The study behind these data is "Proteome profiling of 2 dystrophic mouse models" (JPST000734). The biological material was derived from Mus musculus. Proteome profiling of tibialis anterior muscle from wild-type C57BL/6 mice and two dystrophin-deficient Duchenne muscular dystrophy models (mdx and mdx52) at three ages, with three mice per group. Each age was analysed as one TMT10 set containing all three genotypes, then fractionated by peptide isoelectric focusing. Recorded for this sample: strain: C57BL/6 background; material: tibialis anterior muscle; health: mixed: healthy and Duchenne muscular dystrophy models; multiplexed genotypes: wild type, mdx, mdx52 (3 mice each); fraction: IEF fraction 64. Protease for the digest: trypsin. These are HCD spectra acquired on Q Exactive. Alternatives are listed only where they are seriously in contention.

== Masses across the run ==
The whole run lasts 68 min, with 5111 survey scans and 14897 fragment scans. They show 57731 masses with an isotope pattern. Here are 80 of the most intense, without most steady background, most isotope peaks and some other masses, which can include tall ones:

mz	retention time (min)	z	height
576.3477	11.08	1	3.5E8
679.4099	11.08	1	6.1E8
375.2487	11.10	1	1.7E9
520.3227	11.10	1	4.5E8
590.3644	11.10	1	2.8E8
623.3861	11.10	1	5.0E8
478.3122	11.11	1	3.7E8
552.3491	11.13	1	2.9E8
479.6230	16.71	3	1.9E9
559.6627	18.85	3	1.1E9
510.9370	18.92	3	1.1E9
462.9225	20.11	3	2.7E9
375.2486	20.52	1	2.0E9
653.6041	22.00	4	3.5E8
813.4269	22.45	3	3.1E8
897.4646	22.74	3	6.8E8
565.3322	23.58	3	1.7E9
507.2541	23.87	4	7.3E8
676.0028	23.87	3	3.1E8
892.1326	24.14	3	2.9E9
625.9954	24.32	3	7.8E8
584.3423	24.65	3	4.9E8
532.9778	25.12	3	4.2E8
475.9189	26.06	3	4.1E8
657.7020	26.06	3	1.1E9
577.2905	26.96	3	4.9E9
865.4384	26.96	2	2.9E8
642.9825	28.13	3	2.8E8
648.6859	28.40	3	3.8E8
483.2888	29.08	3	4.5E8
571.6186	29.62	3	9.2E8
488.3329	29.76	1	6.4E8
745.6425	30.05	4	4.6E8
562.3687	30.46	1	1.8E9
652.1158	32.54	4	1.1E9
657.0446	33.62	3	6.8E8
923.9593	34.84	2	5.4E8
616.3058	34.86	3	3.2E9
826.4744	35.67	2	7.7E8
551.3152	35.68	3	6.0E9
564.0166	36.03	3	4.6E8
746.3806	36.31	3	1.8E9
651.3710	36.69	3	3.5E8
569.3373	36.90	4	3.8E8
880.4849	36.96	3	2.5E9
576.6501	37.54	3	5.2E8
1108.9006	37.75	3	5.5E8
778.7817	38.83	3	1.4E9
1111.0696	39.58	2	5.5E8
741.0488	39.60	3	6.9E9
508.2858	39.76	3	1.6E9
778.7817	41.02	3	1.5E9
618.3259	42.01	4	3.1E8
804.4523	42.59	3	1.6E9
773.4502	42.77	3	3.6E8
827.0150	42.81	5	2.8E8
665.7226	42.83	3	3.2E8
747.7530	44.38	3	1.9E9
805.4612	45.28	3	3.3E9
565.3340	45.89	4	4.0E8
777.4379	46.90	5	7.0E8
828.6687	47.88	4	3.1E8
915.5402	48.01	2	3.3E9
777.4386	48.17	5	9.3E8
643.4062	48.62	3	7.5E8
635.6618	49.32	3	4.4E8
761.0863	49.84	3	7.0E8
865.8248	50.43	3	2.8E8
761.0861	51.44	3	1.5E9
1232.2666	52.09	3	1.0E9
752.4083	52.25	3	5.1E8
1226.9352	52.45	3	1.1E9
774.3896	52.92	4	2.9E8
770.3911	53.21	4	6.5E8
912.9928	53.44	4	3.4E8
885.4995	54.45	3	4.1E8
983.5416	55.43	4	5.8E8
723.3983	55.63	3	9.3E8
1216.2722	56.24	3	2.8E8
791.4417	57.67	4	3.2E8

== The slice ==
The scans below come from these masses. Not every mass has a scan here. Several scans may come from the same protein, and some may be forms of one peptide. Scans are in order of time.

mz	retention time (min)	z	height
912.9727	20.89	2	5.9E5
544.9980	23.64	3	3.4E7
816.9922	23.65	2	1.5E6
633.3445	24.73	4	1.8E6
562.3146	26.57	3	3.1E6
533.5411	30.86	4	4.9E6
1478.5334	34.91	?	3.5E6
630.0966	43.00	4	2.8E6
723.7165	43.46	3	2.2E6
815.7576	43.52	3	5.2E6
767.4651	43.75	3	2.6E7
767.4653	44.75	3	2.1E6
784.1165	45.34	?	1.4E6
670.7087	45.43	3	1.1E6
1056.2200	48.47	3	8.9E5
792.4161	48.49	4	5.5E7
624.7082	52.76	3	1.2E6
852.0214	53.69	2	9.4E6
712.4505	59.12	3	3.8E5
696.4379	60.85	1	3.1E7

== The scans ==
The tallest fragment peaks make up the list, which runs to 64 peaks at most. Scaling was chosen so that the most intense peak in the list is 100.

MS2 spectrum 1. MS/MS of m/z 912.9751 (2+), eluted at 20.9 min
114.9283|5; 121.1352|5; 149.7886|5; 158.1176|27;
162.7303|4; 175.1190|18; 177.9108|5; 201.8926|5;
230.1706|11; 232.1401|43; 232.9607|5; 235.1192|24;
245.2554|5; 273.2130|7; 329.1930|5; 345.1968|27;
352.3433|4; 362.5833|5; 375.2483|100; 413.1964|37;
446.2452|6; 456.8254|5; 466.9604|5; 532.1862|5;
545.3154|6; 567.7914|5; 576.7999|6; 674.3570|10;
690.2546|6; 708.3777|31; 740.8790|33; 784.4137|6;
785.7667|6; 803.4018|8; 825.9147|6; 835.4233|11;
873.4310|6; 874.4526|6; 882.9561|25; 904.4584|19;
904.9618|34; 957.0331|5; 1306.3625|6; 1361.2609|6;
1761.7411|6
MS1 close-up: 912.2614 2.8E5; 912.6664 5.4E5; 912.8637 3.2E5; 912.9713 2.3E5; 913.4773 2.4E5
Fragment annotation:
175.1190: y1
232.1401: y2
708.3777: y6
740.8790: y13²⁺
345.1968: b1
446.2452: b2
545.3154: b3
674.3570: b4
803.4018: b5
825.9147: b13²⁺
567.7914: y10-NH3²⁺
904.4584: precursor-NH3²⁺
230.1706: whole tag
904.9618: precursor-NH3²⁺ iso1
ID: [TMT6plex]-DTVEESARPHLEGR (almost certain)
Protein: NADH:ubiquinone oxidoreductase core subunit V3 (Ndufv3, Q3U422)

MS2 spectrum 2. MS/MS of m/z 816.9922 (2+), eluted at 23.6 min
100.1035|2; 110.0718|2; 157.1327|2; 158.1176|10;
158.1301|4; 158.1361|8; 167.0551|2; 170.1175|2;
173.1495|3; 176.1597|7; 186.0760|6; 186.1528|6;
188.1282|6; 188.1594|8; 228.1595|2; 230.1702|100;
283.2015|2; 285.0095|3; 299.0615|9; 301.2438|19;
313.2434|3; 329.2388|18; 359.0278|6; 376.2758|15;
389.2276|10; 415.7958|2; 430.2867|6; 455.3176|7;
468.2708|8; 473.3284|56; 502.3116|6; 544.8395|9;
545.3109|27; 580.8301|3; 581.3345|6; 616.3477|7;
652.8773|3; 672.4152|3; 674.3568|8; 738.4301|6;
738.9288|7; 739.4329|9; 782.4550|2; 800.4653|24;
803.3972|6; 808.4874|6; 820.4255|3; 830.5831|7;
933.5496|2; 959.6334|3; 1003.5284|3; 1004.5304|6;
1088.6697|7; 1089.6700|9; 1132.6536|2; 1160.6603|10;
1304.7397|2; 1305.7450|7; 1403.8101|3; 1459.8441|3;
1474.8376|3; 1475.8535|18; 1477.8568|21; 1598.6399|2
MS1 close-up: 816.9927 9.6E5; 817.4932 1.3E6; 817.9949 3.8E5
Fragment annotation:
376.2758: y1
473.3284: y2
830.5831: y3
959.6334: y4
1088.6697: y5
544.8395: y5²⁺
1304.7397: y7
652.8773: y7²⁺
329.2388: b1
430.2867: b2
545.3109: b3
674.3568: b4
803.3972: b5
1160.6603: b6
580.8301: b6²⁺
455.3176: y2-H2O
301.2438: a1
808.4874: precursor-NH3²⁺
616.3477: int. EEK[TMT6plex]
230.1702: whole tag
1089.6700: y5 iso1
ID: [TMT6plex]-VTDEEK[TMT6plex]PK[TMT6plex] (almost certain)
Protein: E3 ubiquitin-protein ligase UBR4 (Ubr4, A2AN08)

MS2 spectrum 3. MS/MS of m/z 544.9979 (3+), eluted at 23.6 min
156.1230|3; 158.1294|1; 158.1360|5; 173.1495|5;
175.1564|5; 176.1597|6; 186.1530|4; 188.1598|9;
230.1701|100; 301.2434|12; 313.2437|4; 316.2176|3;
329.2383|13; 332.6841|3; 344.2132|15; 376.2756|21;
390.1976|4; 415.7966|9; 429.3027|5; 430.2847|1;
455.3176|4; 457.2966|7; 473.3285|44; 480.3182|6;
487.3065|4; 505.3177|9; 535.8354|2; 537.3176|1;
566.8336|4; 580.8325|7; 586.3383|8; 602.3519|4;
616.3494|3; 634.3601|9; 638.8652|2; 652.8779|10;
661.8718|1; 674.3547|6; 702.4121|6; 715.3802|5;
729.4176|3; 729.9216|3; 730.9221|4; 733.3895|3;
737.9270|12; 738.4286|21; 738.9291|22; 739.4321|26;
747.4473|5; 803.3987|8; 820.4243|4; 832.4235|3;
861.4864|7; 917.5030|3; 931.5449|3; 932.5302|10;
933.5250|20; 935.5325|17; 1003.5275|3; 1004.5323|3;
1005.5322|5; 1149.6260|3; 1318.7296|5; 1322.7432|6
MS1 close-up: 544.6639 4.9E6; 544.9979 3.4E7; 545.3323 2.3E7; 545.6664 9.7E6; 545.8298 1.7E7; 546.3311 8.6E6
The same neutral mass as scan 2, at another charge and at about the same time. Recurring here: scan 2's b1, b2, b4, b5, b6²⁺, y1, y2 and y7²⁺.
Fragment annotation:
376.2756: y1
473.3285: y2
415.7966: y3²⁺
480.3182: y4²⁺
602.3519: y6²⁺
652.8779: y7²⁺
329.2383: b1
430.2847: b2
674.3547: b4
803.3987: b5
580.8325: b6²⁺
455.3176: y2-H2O
535.8354: y5-H2O²⁺
301.2434: a1
616.3494: int. EEK[TMT6plex]
230.1701: whole tag
ID: [TMT6plex]-VTDEEK[TMT6plex]PK[TMT6plex] (almost certain)
Protein: E3 ubiquitin-protein ligase UBR4 (Ubr4, A2AN08)

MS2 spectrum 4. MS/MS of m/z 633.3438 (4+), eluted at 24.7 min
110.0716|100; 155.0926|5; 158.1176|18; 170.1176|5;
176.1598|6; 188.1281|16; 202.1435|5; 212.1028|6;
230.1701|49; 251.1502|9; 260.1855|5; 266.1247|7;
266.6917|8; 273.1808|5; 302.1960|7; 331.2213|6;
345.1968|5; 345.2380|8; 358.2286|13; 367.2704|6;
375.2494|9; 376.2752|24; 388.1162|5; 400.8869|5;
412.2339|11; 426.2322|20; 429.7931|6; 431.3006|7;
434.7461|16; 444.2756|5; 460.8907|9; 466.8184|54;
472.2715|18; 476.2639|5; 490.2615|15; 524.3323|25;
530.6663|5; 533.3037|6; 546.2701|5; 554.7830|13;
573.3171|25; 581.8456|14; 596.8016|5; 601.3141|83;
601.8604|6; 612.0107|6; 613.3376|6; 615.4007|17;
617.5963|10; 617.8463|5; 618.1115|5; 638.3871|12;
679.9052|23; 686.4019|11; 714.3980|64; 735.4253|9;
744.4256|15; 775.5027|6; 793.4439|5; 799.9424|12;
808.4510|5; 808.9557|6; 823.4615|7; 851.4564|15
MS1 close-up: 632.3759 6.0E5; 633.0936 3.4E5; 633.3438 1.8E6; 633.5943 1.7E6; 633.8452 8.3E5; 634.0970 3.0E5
Fragment annotation:
376.2752: y1
367.2704: y2²⁺
431.3006: y3²⁺
466.8184: y4²⁺
524.3323: y5²⁺
581.8456: y6²⁺
638.3871: y7²⁺
358.2286: b1
472.2715: b2
601.3141: b3
714.3980: b4
851.4564: b5
426.2322: b5²⁺
490.2615: b6²⁺
554.7830: b7²⁺
546.2701: b7-NH3²⁺
444.2756: a2
573.3171: a3
686.4019: a4
823.4615: a5
251.1502: int. LH
266.1247: int. HQ
110.0716: immonium H
230.1701: whole tag
ID: [TMT6plex]-QNELHQEM[Oxidation]LDDAQK[TMT6plex]K[TMT6plex] (almost certain)
Protein: Thyroid hormone receptor interactor 11 (Trip11, B2RY51)

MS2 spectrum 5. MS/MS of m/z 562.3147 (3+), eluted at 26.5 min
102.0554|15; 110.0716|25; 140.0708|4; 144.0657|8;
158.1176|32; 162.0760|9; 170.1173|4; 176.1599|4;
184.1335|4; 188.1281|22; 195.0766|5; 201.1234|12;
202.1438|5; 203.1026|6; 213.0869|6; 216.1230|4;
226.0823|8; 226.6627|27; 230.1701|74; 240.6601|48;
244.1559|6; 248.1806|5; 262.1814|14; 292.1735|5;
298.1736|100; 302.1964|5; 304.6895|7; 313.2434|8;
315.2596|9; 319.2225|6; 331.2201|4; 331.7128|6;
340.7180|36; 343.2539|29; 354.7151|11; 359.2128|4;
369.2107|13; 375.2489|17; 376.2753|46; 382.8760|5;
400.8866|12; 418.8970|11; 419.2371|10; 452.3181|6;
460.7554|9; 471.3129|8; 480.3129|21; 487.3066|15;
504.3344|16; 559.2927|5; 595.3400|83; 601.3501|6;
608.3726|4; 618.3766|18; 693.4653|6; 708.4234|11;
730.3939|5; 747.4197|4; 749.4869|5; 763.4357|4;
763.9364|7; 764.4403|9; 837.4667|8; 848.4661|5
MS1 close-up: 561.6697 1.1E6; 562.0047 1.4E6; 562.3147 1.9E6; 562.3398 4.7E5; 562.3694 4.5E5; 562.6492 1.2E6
Fragment annotation:
376.2753: y1
504.3344: y2
618.3766: y3
747.4197: y4
848.4661: y5
343.2539: b1
480.3129: b2
240.6601: b2²⁺
595.3400: b3
298.1736: b3²⁺
708.4234: b4
354.7151: b4²⁺
837.4667: b5
419.2371: b5²⁺
487.3066: y2-NH3
244.1559: y2-NH3²⁺
601.3501: y3-NH3
730.3939: y4-NH3
460.7554: b6-H2O²⁺
315.2596: a1
452.3181: a2
102.0554: immonium E
110.0716: immonium H
230.1701: whole tag
ID: [TMT6plex]-LHDIETENQK[TMT6plex] (almost certain)
Protein: Homeobox protein cut-like 1 (Cux1, P53564)

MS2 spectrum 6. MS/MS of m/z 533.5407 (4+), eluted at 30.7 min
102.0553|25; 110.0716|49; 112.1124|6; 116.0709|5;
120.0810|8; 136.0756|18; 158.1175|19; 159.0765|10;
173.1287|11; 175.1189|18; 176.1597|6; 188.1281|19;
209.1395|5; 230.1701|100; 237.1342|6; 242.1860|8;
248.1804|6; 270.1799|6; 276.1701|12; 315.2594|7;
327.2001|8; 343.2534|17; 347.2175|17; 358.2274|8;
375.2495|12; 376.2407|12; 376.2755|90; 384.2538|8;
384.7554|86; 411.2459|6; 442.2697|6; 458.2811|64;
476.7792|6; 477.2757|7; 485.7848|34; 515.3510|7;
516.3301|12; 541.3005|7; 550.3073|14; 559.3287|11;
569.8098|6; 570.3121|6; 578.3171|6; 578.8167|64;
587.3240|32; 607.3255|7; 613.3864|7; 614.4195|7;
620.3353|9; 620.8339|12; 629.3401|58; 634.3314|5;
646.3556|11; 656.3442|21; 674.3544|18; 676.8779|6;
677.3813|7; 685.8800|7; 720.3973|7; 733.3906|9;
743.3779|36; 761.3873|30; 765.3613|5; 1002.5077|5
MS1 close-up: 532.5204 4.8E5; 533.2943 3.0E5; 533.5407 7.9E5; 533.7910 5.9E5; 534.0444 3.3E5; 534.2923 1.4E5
Fragment annotation:
376.2755: y1
384.7554: y4²⁺
442.2697: y5²⁺
485.7848: y6²⁺
550.3073: y7²⁺
578.8167: y8²⁺
629.3401: y9²⁺
685.8800: y10²⁺
343.2534: b1
458.2811: b2
587.3240: b3
674.3544: b4
761.3873: b5
515.3510: y2-NH3
614.4195: y3-NH3
376.2407: y4-NH3²⁺
476.7792: y6-H2O²⁺
477.2757: y6-NH3²⁺
541.3005: y7-H2O²⁺
569.8098: y8-H2O²⁺
620.3353: y9-H2O²⁺
676.8779: y10-H2O²⁺
720.3973: y11-H2O²⁺
656.3442: b4-H2O
743.3779: b5-H2O
315.2594: a1
559.3287: a3
646.3556: a4
733.3906: a5
159.0765: int. TG
209.1395: int. HV-CO
237.1342: int. HV
102.0553: immonium E
110.0716: immonium H
230.1701: whole tag
570.3121: y8-H2O²⁺ iso1
620.8339: y9-H2O²⁺ iso1
677.3813: y10-H2O²⁺ iso1
ID: [TMT6plex]-IDESSLTGESDHVRK[TMT6plex] (almost certain)
Protein: Calcium-transporting ATPase (Atp2b3, Q0VF55)

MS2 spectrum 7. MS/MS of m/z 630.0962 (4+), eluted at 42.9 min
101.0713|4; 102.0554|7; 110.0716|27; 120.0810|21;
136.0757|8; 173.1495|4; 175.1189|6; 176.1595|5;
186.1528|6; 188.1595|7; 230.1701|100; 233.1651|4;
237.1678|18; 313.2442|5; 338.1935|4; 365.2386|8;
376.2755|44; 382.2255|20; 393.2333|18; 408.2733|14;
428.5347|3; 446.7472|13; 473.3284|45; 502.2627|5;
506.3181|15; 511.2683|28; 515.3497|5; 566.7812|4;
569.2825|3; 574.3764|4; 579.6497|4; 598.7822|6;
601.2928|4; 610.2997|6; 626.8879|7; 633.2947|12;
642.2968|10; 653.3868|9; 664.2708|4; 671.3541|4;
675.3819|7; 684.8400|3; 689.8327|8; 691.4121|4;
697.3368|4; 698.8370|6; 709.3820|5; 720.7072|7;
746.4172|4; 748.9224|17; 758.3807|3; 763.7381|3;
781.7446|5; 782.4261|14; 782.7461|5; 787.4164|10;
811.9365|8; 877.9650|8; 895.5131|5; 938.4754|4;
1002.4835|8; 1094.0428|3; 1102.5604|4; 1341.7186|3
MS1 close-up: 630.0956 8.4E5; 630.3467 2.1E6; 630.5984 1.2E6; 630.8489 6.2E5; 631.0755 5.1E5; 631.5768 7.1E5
Fragment annotation:
376.2755: y1
382.2255: y4²⁺
446.7472: y5²⁺
511.2683: y6²⁺
811.9365: y9²⁺
671.3541: y12³⁺
393.2333: b1
506.3181: b2
653.3868: b3
782.4261: b4
895.5131: b5
626.8879: b6²⁺
691.4121: b7²⁺
748.9224: b8²⁺
877.9650: b10²⁺
515.3497: y2-NH3
675.3819: y3-NH3
338.1935: y3-NH3²⁺
746.4172: y4-NH3
502.2627: y6-H2O²⁺
365.2386: a1
102.0554: immonium E
120.0810: immonium F
136.0757: immonium Y
230.1701: whole tag
ID: [TMT6plex]-YLFELK[TMT6plex]EDEEAC[Carbamidomethyl]RK[TMT6plex] (almost certain)
Protein: NAD(P)H pyrophosphatase NUDT13, mitochondrial (Nudt13, Q8JZU0)

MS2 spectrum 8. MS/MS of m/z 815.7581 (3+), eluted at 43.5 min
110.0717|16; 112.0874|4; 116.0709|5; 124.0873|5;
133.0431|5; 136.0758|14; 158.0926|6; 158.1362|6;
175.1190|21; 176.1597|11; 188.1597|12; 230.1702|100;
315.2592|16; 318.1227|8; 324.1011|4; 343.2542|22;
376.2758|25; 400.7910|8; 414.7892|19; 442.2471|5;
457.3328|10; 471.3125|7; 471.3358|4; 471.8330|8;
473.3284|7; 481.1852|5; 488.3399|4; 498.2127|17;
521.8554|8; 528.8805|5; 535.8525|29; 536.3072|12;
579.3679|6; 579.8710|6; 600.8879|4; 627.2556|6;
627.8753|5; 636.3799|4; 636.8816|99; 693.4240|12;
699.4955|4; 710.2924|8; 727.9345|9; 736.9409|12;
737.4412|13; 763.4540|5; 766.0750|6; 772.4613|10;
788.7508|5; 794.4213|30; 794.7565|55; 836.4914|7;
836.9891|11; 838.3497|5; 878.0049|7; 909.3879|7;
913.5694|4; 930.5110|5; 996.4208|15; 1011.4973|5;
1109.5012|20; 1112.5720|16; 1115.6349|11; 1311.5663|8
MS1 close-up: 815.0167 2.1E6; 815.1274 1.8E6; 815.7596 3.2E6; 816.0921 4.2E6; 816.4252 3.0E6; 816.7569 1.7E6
Fragment annotation:
175.1190: y1
498.2127: y3
627.2556: y4
343.2542: b1
471.3125: b2
414.7892: b3²⁺
471.3358: b4²⁺
535.8525: b5²⁺
579.3679: b6²⁺
636.8816: b7²⁺
693.4240: b8²⁺
736.9409: b9²⁺
772.4613: b10²⁺
836.4914: b11²⁺
158.0926: y1-NH3
318.1227: y2-NH3
481.1852: y3-NH3
710.2924: y5-CH4SO
838.3497: y6-CH4SO
909.3879: y7-CH4SO
996.4208: y8-CH4SO
1109.5012: y9-CH4SO
1311.5663: y11-CH4SO
627.8753: b7-H2O²⁺
727.9345: b9-H2O²⁺
763.4540: b10-H2O²⁺
315.2592: a1
794.4213: precursor-CH4SO³⁺
324.1011: int. YC[Carbamidomethyl]
112.0874: immonium R-NH3
133.0431: immonium C(cam)
136.0758: immonium Y
230.1702: whole tag
579.8710: b6²⁺ iso1
737.4412: b9²⁺ iso1
794.7565: precursor-CH4SO³⁺ iso1
836.9891: b11²⁺ iso1
ID: [TMT6plex]-IQK[TMT6plex]LESDISAQM[Oxidation]EYC[Carbamidomethyl]R (almost certain)
Protein: Fibrinogen beta chain (Fgb, Q8K0E8)

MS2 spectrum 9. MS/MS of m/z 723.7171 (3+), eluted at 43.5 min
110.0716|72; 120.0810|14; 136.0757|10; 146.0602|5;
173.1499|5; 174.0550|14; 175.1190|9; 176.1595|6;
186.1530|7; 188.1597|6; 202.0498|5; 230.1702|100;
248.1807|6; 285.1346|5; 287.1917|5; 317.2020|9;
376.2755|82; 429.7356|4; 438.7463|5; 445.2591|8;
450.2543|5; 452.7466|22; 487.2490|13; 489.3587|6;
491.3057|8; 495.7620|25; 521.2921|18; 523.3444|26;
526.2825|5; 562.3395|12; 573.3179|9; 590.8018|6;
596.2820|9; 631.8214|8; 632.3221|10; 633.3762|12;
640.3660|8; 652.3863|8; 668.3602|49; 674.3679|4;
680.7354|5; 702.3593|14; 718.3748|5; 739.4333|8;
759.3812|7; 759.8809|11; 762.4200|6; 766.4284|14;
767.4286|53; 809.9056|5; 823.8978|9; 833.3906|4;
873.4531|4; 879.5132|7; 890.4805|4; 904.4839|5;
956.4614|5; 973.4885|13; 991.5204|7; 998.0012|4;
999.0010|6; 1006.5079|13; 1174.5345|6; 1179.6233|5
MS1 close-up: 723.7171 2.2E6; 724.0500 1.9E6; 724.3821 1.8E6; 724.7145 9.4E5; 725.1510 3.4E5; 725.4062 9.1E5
Fragment annotation:
376.2755: y1
523.3444: y2
652.3863: y3
766.4284: y4
879.5132: y5
317.2020: b1
445.2591: b2
573.3179: b3
702.3593: b4
429.7356: b5²⁺
973.4885: b6
487.2490: b6²⁺
596.2820: b7²⁺
759.3812: b10²⁺
823.8978: b11²⁺
1179.6233: y7-NH3
956.4614: b6-NH3
1174.5345: b7-NH3
674.3679: a4
120.0810: immonium F
230.1702: whole tag
759.8809: b10²⁺ iso1
ID: [TMT6plex]-SQQERDW[Dioxidation]VLNEFK[TMT6plex] (highly likely)
Protein: Probable ATP-dependent RNA helicase DDX5 (Ddx5, Q61656)

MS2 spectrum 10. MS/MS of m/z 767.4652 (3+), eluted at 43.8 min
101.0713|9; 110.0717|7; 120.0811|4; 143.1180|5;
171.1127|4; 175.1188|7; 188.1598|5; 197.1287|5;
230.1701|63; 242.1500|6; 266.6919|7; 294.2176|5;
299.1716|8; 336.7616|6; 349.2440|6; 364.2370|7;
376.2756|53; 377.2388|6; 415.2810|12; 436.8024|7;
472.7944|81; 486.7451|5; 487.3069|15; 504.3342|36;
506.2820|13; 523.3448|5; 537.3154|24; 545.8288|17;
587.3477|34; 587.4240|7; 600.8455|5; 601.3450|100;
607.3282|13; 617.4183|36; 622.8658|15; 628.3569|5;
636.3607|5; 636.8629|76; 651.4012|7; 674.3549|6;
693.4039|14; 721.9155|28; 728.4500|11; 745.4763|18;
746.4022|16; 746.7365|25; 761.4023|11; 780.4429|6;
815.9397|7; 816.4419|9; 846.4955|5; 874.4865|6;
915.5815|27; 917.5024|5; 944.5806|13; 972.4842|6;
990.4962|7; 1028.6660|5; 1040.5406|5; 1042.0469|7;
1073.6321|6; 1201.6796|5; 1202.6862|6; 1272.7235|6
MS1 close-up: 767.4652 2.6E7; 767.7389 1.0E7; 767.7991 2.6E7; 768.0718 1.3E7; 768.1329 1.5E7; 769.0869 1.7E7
Fragment annotation:
376.2756: y1
504.3342: y2
617.4183: y3
745.4763: y4
915.5815: y6
1028.6660: y7
587.4240: b1
294.2176: b1²⁺
415.2810: b3²⁺
944.5806: b4
472.7944: b4²⁺
1073.6321: b5
537.3154: b5²⁺
1201.6796: b6
601.3450: b6²⁺
1272.7235: b7
636.8629: b7²⁺
693.4039: b8²⁺
721.9155: b9²⁺
487.3069: y2-NH3
728.4500: y4-NH3
143.1180: int. IG-CO
171.1127: int. IG
242.1500: int. IQ
299.1716: int. GIQ
101.0713: immonium Q
230.1701: whole tag
1202.6862: b6 iso1
ID: [TMT6plex]-K[TMT6plex]IEDEQAIGIQLQK[TMT6plex] (almost certain)
Protein: Myosin-2 (Myh2, G3UW82)

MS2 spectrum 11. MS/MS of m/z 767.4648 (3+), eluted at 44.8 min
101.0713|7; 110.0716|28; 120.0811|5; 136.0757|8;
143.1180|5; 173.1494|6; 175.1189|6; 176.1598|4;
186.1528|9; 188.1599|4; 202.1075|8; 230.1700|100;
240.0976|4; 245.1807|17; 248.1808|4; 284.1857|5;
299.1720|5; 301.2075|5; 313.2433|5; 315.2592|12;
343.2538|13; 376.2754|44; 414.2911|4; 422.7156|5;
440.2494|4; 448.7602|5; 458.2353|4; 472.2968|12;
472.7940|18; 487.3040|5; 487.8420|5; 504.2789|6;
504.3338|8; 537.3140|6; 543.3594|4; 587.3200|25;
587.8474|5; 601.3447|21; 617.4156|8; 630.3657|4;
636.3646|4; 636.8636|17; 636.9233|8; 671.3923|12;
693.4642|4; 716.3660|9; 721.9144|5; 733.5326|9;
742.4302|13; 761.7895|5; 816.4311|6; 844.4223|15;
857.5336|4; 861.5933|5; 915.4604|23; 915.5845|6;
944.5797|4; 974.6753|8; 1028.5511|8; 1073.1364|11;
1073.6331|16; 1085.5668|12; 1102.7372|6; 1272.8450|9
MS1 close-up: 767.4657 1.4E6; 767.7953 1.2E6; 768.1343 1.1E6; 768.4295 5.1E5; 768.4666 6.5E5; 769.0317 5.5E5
Fragment annotation:
376.2754: y1
733.5326: y2
861.5933: y3
974.6753: y4
487.8420: y4²⁺
1102.7372: y5
1272.8450: y7
636.9233: y7²⁺
693.4642: y8²⁺
857.5336: y11²⁺
343.2538: b1
472.2968: b2
587.3200: b3
716.3660: b4
844.4223: b5
915.4604: b6
1028.5511: b7
1085.5668: b8
543.3594: y5-NH3²⁺
315.2592: a1
816.4311: a5
761.7895: precursor-NH3³⁺
299.1720: int. GIQ
101.0713: immonium Q
230.1700: whole tag
ID: [TMT6plex]-IEDEQAIGIQLQK[TMT6plex]K[TMT6plex] (almost certain)
Protein: Myosin-2 (Myh2, G3UW82)

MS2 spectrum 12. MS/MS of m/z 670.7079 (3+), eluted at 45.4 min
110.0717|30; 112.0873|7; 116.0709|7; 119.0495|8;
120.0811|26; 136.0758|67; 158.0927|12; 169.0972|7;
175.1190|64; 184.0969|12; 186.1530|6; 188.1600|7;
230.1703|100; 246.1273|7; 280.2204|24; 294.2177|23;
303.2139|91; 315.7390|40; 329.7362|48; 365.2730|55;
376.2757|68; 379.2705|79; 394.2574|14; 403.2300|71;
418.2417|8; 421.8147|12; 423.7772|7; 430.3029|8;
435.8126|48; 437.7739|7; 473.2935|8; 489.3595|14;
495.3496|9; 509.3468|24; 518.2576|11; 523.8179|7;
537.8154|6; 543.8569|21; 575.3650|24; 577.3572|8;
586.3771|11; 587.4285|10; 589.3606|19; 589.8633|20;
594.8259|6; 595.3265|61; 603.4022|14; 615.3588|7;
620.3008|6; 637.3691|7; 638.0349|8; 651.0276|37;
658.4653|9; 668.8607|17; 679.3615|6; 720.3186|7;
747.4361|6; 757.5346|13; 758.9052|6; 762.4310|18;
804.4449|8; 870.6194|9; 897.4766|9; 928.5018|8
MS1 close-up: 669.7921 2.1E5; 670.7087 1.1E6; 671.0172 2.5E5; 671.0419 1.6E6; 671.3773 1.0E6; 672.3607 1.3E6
Fragment annotation:
175.1190: y1
403.2300: y2
518.2576: y3
720.3186: y5
587.4285: b1
294.2177: b1²⁺
658.4653: b2
329.7362: b2²⁺
757.5346: b3
379.2705: b3²⁺
870.6194: b4
435.8126: b4²⁺
509.3468: b5²⁺
589.3606: b6²⁺
804.4449: b10²⁺
158.0927: y1-NH3
112.0873: immonium R-NH3
120.0811: immonium F
230.1703: whole tag
589.8633: b6²⁺ iso1
ID: [TMT6plex]-K[TMT6plex]AVLFC[Carbamidomethyl]LSDDK[Succinyl]R (highly likely)
Protein: Cofilin-2 (Cfl2, P45591)

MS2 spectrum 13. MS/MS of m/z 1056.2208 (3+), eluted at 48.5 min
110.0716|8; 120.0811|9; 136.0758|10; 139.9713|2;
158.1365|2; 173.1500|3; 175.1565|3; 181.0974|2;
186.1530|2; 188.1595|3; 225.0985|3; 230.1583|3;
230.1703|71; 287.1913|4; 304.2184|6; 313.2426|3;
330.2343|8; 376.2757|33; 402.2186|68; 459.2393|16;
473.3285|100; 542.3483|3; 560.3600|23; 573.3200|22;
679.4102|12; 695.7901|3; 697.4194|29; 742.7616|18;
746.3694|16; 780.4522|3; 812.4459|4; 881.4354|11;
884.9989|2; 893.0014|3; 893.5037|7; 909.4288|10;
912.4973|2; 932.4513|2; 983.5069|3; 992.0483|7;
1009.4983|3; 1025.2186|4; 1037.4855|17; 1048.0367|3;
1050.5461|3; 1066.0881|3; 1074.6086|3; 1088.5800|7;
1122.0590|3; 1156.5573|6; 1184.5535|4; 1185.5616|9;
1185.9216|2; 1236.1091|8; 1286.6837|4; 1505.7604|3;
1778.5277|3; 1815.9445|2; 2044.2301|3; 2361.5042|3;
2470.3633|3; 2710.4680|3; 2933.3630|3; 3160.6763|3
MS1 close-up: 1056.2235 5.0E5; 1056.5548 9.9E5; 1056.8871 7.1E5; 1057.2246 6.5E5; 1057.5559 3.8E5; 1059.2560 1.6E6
Fragment annotation:
376.2757: y1
473.3285: y2
560.3600: y3
697.4194: y4
812.4459: y5
893.0014: y11²⁺
992.0483: y13²⁺
287.1913: b1
402.2186: b2
459.2393: b3
746.3694: b5
909.4288: b6
1037.4855: b7
1184.5535: b8
983.5069: b13²⁺
1048.0367: b14²⁺
542.3483: y3-H2O
679.4102: y4-H2O
881.4354: a6
1009.4983: a7
1156.5573: a8
1050.5461: precursor-NH3³⁺
225.0985: int. HS
110.0716: immonium H
120.0811: immonium F
136.0758: immonium Y
230.1703: whole tag
ID: [TMT6plex]-GDGPW[Trp->Kynurenin]YQFPTPEK[TMT6plex]EFIDHSPK[TMT6plex] (highly likely)
Protein: NADH dehydrogenase [ubiquinone] 1 beta subcomplex subunit 5, mitochondrial (Ndufb5, Q9CQH3)

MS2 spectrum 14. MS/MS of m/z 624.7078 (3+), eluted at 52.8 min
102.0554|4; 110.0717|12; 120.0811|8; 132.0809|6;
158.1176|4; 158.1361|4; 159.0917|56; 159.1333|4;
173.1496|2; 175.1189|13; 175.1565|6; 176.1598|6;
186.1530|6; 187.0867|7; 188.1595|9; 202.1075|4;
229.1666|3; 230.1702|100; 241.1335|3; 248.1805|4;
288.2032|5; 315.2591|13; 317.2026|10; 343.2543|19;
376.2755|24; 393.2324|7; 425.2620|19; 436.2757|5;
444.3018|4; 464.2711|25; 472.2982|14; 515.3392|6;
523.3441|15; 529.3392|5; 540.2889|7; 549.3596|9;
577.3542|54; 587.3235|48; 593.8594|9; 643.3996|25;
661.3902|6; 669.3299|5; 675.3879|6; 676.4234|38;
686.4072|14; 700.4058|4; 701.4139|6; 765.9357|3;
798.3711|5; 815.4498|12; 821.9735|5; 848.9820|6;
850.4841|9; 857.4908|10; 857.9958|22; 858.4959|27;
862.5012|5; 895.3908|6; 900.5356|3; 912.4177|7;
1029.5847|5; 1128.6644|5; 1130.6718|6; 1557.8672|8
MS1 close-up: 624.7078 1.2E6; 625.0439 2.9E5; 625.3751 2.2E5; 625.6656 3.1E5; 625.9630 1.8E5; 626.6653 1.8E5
Fragment annotation:
376.2755: y1
523.3441: y2
686.4072: y3
815.4498: y4
643.3996: y6²⁺
343.2543: b1
472.2982: b2
587.3235: b3
700.4058: b4
529.3392: b5²⁺
593.8594: b6²⁺
675.3879: b7²⁺
315.2591: a1
444.3018: a2
102.0554: immonium E
120.0811: immonium F
230.1702: whole tag
ID: [TMT6plex]-LEDLK[TMT6plex]EYFK[TMT6plex] (almost certain)
Protein: Lipase maturation factor 1 (Lmf1, Q3U3R4)

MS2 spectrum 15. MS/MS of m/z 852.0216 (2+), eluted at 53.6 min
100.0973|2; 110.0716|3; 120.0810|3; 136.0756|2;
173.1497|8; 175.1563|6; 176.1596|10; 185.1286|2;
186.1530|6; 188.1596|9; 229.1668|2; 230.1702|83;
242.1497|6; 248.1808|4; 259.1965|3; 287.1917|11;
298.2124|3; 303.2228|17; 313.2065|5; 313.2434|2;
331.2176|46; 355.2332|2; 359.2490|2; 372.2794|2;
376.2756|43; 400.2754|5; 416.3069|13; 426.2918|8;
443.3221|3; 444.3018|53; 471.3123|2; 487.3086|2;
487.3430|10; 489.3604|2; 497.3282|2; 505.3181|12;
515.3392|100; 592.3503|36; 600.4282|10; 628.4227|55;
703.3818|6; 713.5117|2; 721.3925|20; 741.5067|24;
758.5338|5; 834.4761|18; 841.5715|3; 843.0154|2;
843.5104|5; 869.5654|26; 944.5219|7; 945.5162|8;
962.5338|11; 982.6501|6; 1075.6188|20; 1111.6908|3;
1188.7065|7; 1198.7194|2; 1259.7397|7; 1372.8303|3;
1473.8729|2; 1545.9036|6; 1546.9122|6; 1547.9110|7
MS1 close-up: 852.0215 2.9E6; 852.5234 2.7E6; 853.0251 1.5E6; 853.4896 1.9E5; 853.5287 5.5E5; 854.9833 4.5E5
Fragment annotation:
376.2756: y1
505.3181: y2
592.3503: y3
721.3925: y4
834.4761: y5
962.5338: y6
1075.6188: y7
1188.7065: y8
1259.7397: y9
1372.8303: y10
331.2176: b1
444.3018: b2
515.3392: b3
628.4227: b4
741.5067: b5
869.5654: b6
982.6501: b7
1111.6908: b8
1198.7194: b9
359.2490: y1-NH3
487.3086: y2-H2O
703.3818: y4-H2O
944.5219: y6-H2O
945.5162: y6-NH3
426.2918: b2-H2O
497.3282: b3-H2O
303.2228: a1
416.3069: a2
487.3430: a3
600.4282: a4
713.5117: a5
841.5715: a6
843.0154: precursor-H2O²⁺
843.5104: precursor-NH3²⁺
185.1286: int. LA
242.1497: int. LQ
298.2124: int. LAI
355.2332: int. ILQ
230.1702: whole tag
ID: [TMT6plex]-TLAILQIESEK[TMT6plex] (almost certain)
Protein: NADH dehydrogenase [ubiquinone] 1 beta subcomplex subunit 5, mitochondrial (Ndufb5, Q9CQH3)

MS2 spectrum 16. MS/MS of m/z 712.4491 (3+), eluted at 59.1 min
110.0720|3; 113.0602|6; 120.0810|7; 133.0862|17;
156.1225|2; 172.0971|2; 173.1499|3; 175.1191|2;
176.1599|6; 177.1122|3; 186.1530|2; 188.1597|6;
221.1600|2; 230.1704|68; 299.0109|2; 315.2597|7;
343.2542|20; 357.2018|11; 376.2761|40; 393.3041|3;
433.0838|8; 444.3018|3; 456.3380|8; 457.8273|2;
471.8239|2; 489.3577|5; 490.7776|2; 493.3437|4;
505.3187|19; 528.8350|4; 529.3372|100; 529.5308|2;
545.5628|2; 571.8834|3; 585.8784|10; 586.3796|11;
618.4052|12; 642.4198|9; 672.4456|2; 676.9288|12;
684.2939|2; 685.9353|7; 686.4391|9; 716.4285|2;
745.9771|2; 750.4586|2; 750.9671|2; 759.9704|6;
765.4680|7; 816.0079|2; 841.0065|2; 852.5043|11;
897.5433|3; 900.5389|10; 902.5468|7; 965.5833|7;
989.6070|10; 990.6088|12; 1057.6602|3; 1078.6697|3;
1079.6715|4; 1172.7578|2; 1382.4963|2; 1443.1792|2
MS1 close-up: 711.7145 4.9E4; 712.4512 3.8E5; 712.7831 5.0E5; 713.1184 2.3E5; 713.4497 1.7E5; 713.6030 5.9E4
Fragment annotation:
376.2761: y1
505.3187: y2
618.4052: y3
765.4680: y4
852.5043: y5
965.5833: y6
1078.6697: y7
343.2542: b1
456.3380: b2
471.8239: b4²⁺
1057.6602: b5
529.3372: b5²⁺
585.8784: b6²⁺
642.4198: b7²⁺
685.9353: b8²⁺
816.0079: b10²⁺
676.9288: b8-H2O²⁺
750.4586: b9-H2O²⁺
315.2597: a1
120.0810: immonium F
230.1704: whole tag
586.3796: b6²⁺ iso1
686.4391: b8²⁺ iso1
750.9671: b9-H2O²⁺ iso1
ID: [TMT6plex]-ILK[TMT6plex]EDILSFLEK[TMT6plex] (almost certain)
Protein: Lipoamide acyltransferase component of branched-chain alpha-keto acid dehydrogenase complex, mitochondrial (Dbt, P53395)

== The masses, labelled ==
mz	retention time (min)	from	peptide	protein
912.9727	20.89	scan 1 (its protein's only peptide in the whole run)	[TMT6plex]-DTVEESARPHLEGR	Ndufv3 (rests on one peptide)
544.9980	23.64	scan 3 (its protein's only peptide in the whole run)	[TMT6plex]-VTDEEK[TMT6plex]PK[TMT6plex]	Ubr4 (rests on one peptide)
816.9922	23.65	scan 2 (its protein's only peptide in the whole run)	[TMT6plex]-VTDEEK[TMT6plex]PK[TMT6plex]	Ubr4 (rests on one peptide)
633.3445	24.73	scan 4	[TMT6plex]-QNELHQEM[Oxidation]LDDAQK[TMT6plex]K[TMT6plex]	Trip11
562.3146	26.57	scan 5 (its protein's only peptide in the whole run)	[TMT6plex]-LHDIETENQK[TMT6plex]	Cux1 (rests on one peptide)
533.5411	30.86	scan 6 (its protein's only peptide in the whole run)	[TMT6plex]-IDESSLTGESDHVRK[TMT6plex]	Atp2b3 (rests on one peptide)
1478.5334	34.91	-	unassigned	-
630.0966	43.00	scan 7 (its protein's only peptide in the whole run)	[TMT6plex]-YLFELK[TMT6plex]EDEEAC[Carbamidomethyl]RK[TMT6plex]	Nudt13 (rests on one peptide)
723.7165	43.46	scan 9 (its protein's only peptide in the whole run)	[TMT6plex]-SQQERDW[Dioxidation]VLNEFK[TMT6plex]	Ddx5 (rests on one peptide)
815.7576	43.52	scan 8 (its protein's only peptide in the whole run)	[TMT6plex]-IQK[TMT6plex]LESDISAQM[Oxidation]EYC[Carbamidomethyl]R	Fgb (rests on one peptide)
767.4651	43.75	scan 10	[TMT6plex]-K[TMT6plex]IEDEQAIGIQLQK[TMT6plex]	Myh2
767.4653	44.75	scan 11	[TMT6plex]-IEDEQAIGIQLQK[TMT6plex]K[TMT6plex]	Myh2
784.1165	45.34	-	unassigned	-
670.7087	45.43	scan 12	[TMT6plex]-K[TMT6plex]AVLFC[Carbamidomethyl]LSDDK[Succinyl]R	Cfl2
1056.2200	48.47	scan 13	[TMT6plex]-GDGPW[Trp->Kynurenin]YQFPTPEK[TMT6plex]EFIDHSPK[TMT6plex]	Ndufb5
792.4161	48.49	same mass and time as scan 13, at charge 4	[TMT6plex]-GDGPW[Trp->Kynurenin]YQFPTPEK[TMT6plex]EFIDHSPK[TMT6plex]	Ndufb5
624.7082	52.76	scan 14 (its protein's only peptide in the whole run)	[TMT6plex]-LEDLK[TMT6plex]EYFK[TMT6plex]	Lmf1 (rests on one peptide)
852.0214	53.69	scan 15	[TMT6plex]-TLAILQIESEK[TMT6plex]	Ndufb5
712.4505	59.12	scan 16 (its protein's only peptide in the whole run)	[TMT6plex]-ILK[TMT6plex]EDILSFLEK[TMT6plex]	Dbt (rests on one peptide)
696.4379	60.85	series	probably a PEG-type polymer or detergent, one of a series 44.026 Da apart in neutral mass	-

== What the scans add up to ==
- Scans 10 and 11: 2 peptides of Myosin-2 (Myh2, G3UW82). These scans cover residues 1100-1114 of its 1942 residues.
- Scans 13 and 15: 2 peptides of NADH dehydrogenase [ubiquinone] 1 beta subcomplex subunit 5, mitochondrial (Ndufb5, Q9CQH3). These scans cover residues 136-146 and 164-184 of its 189 residues.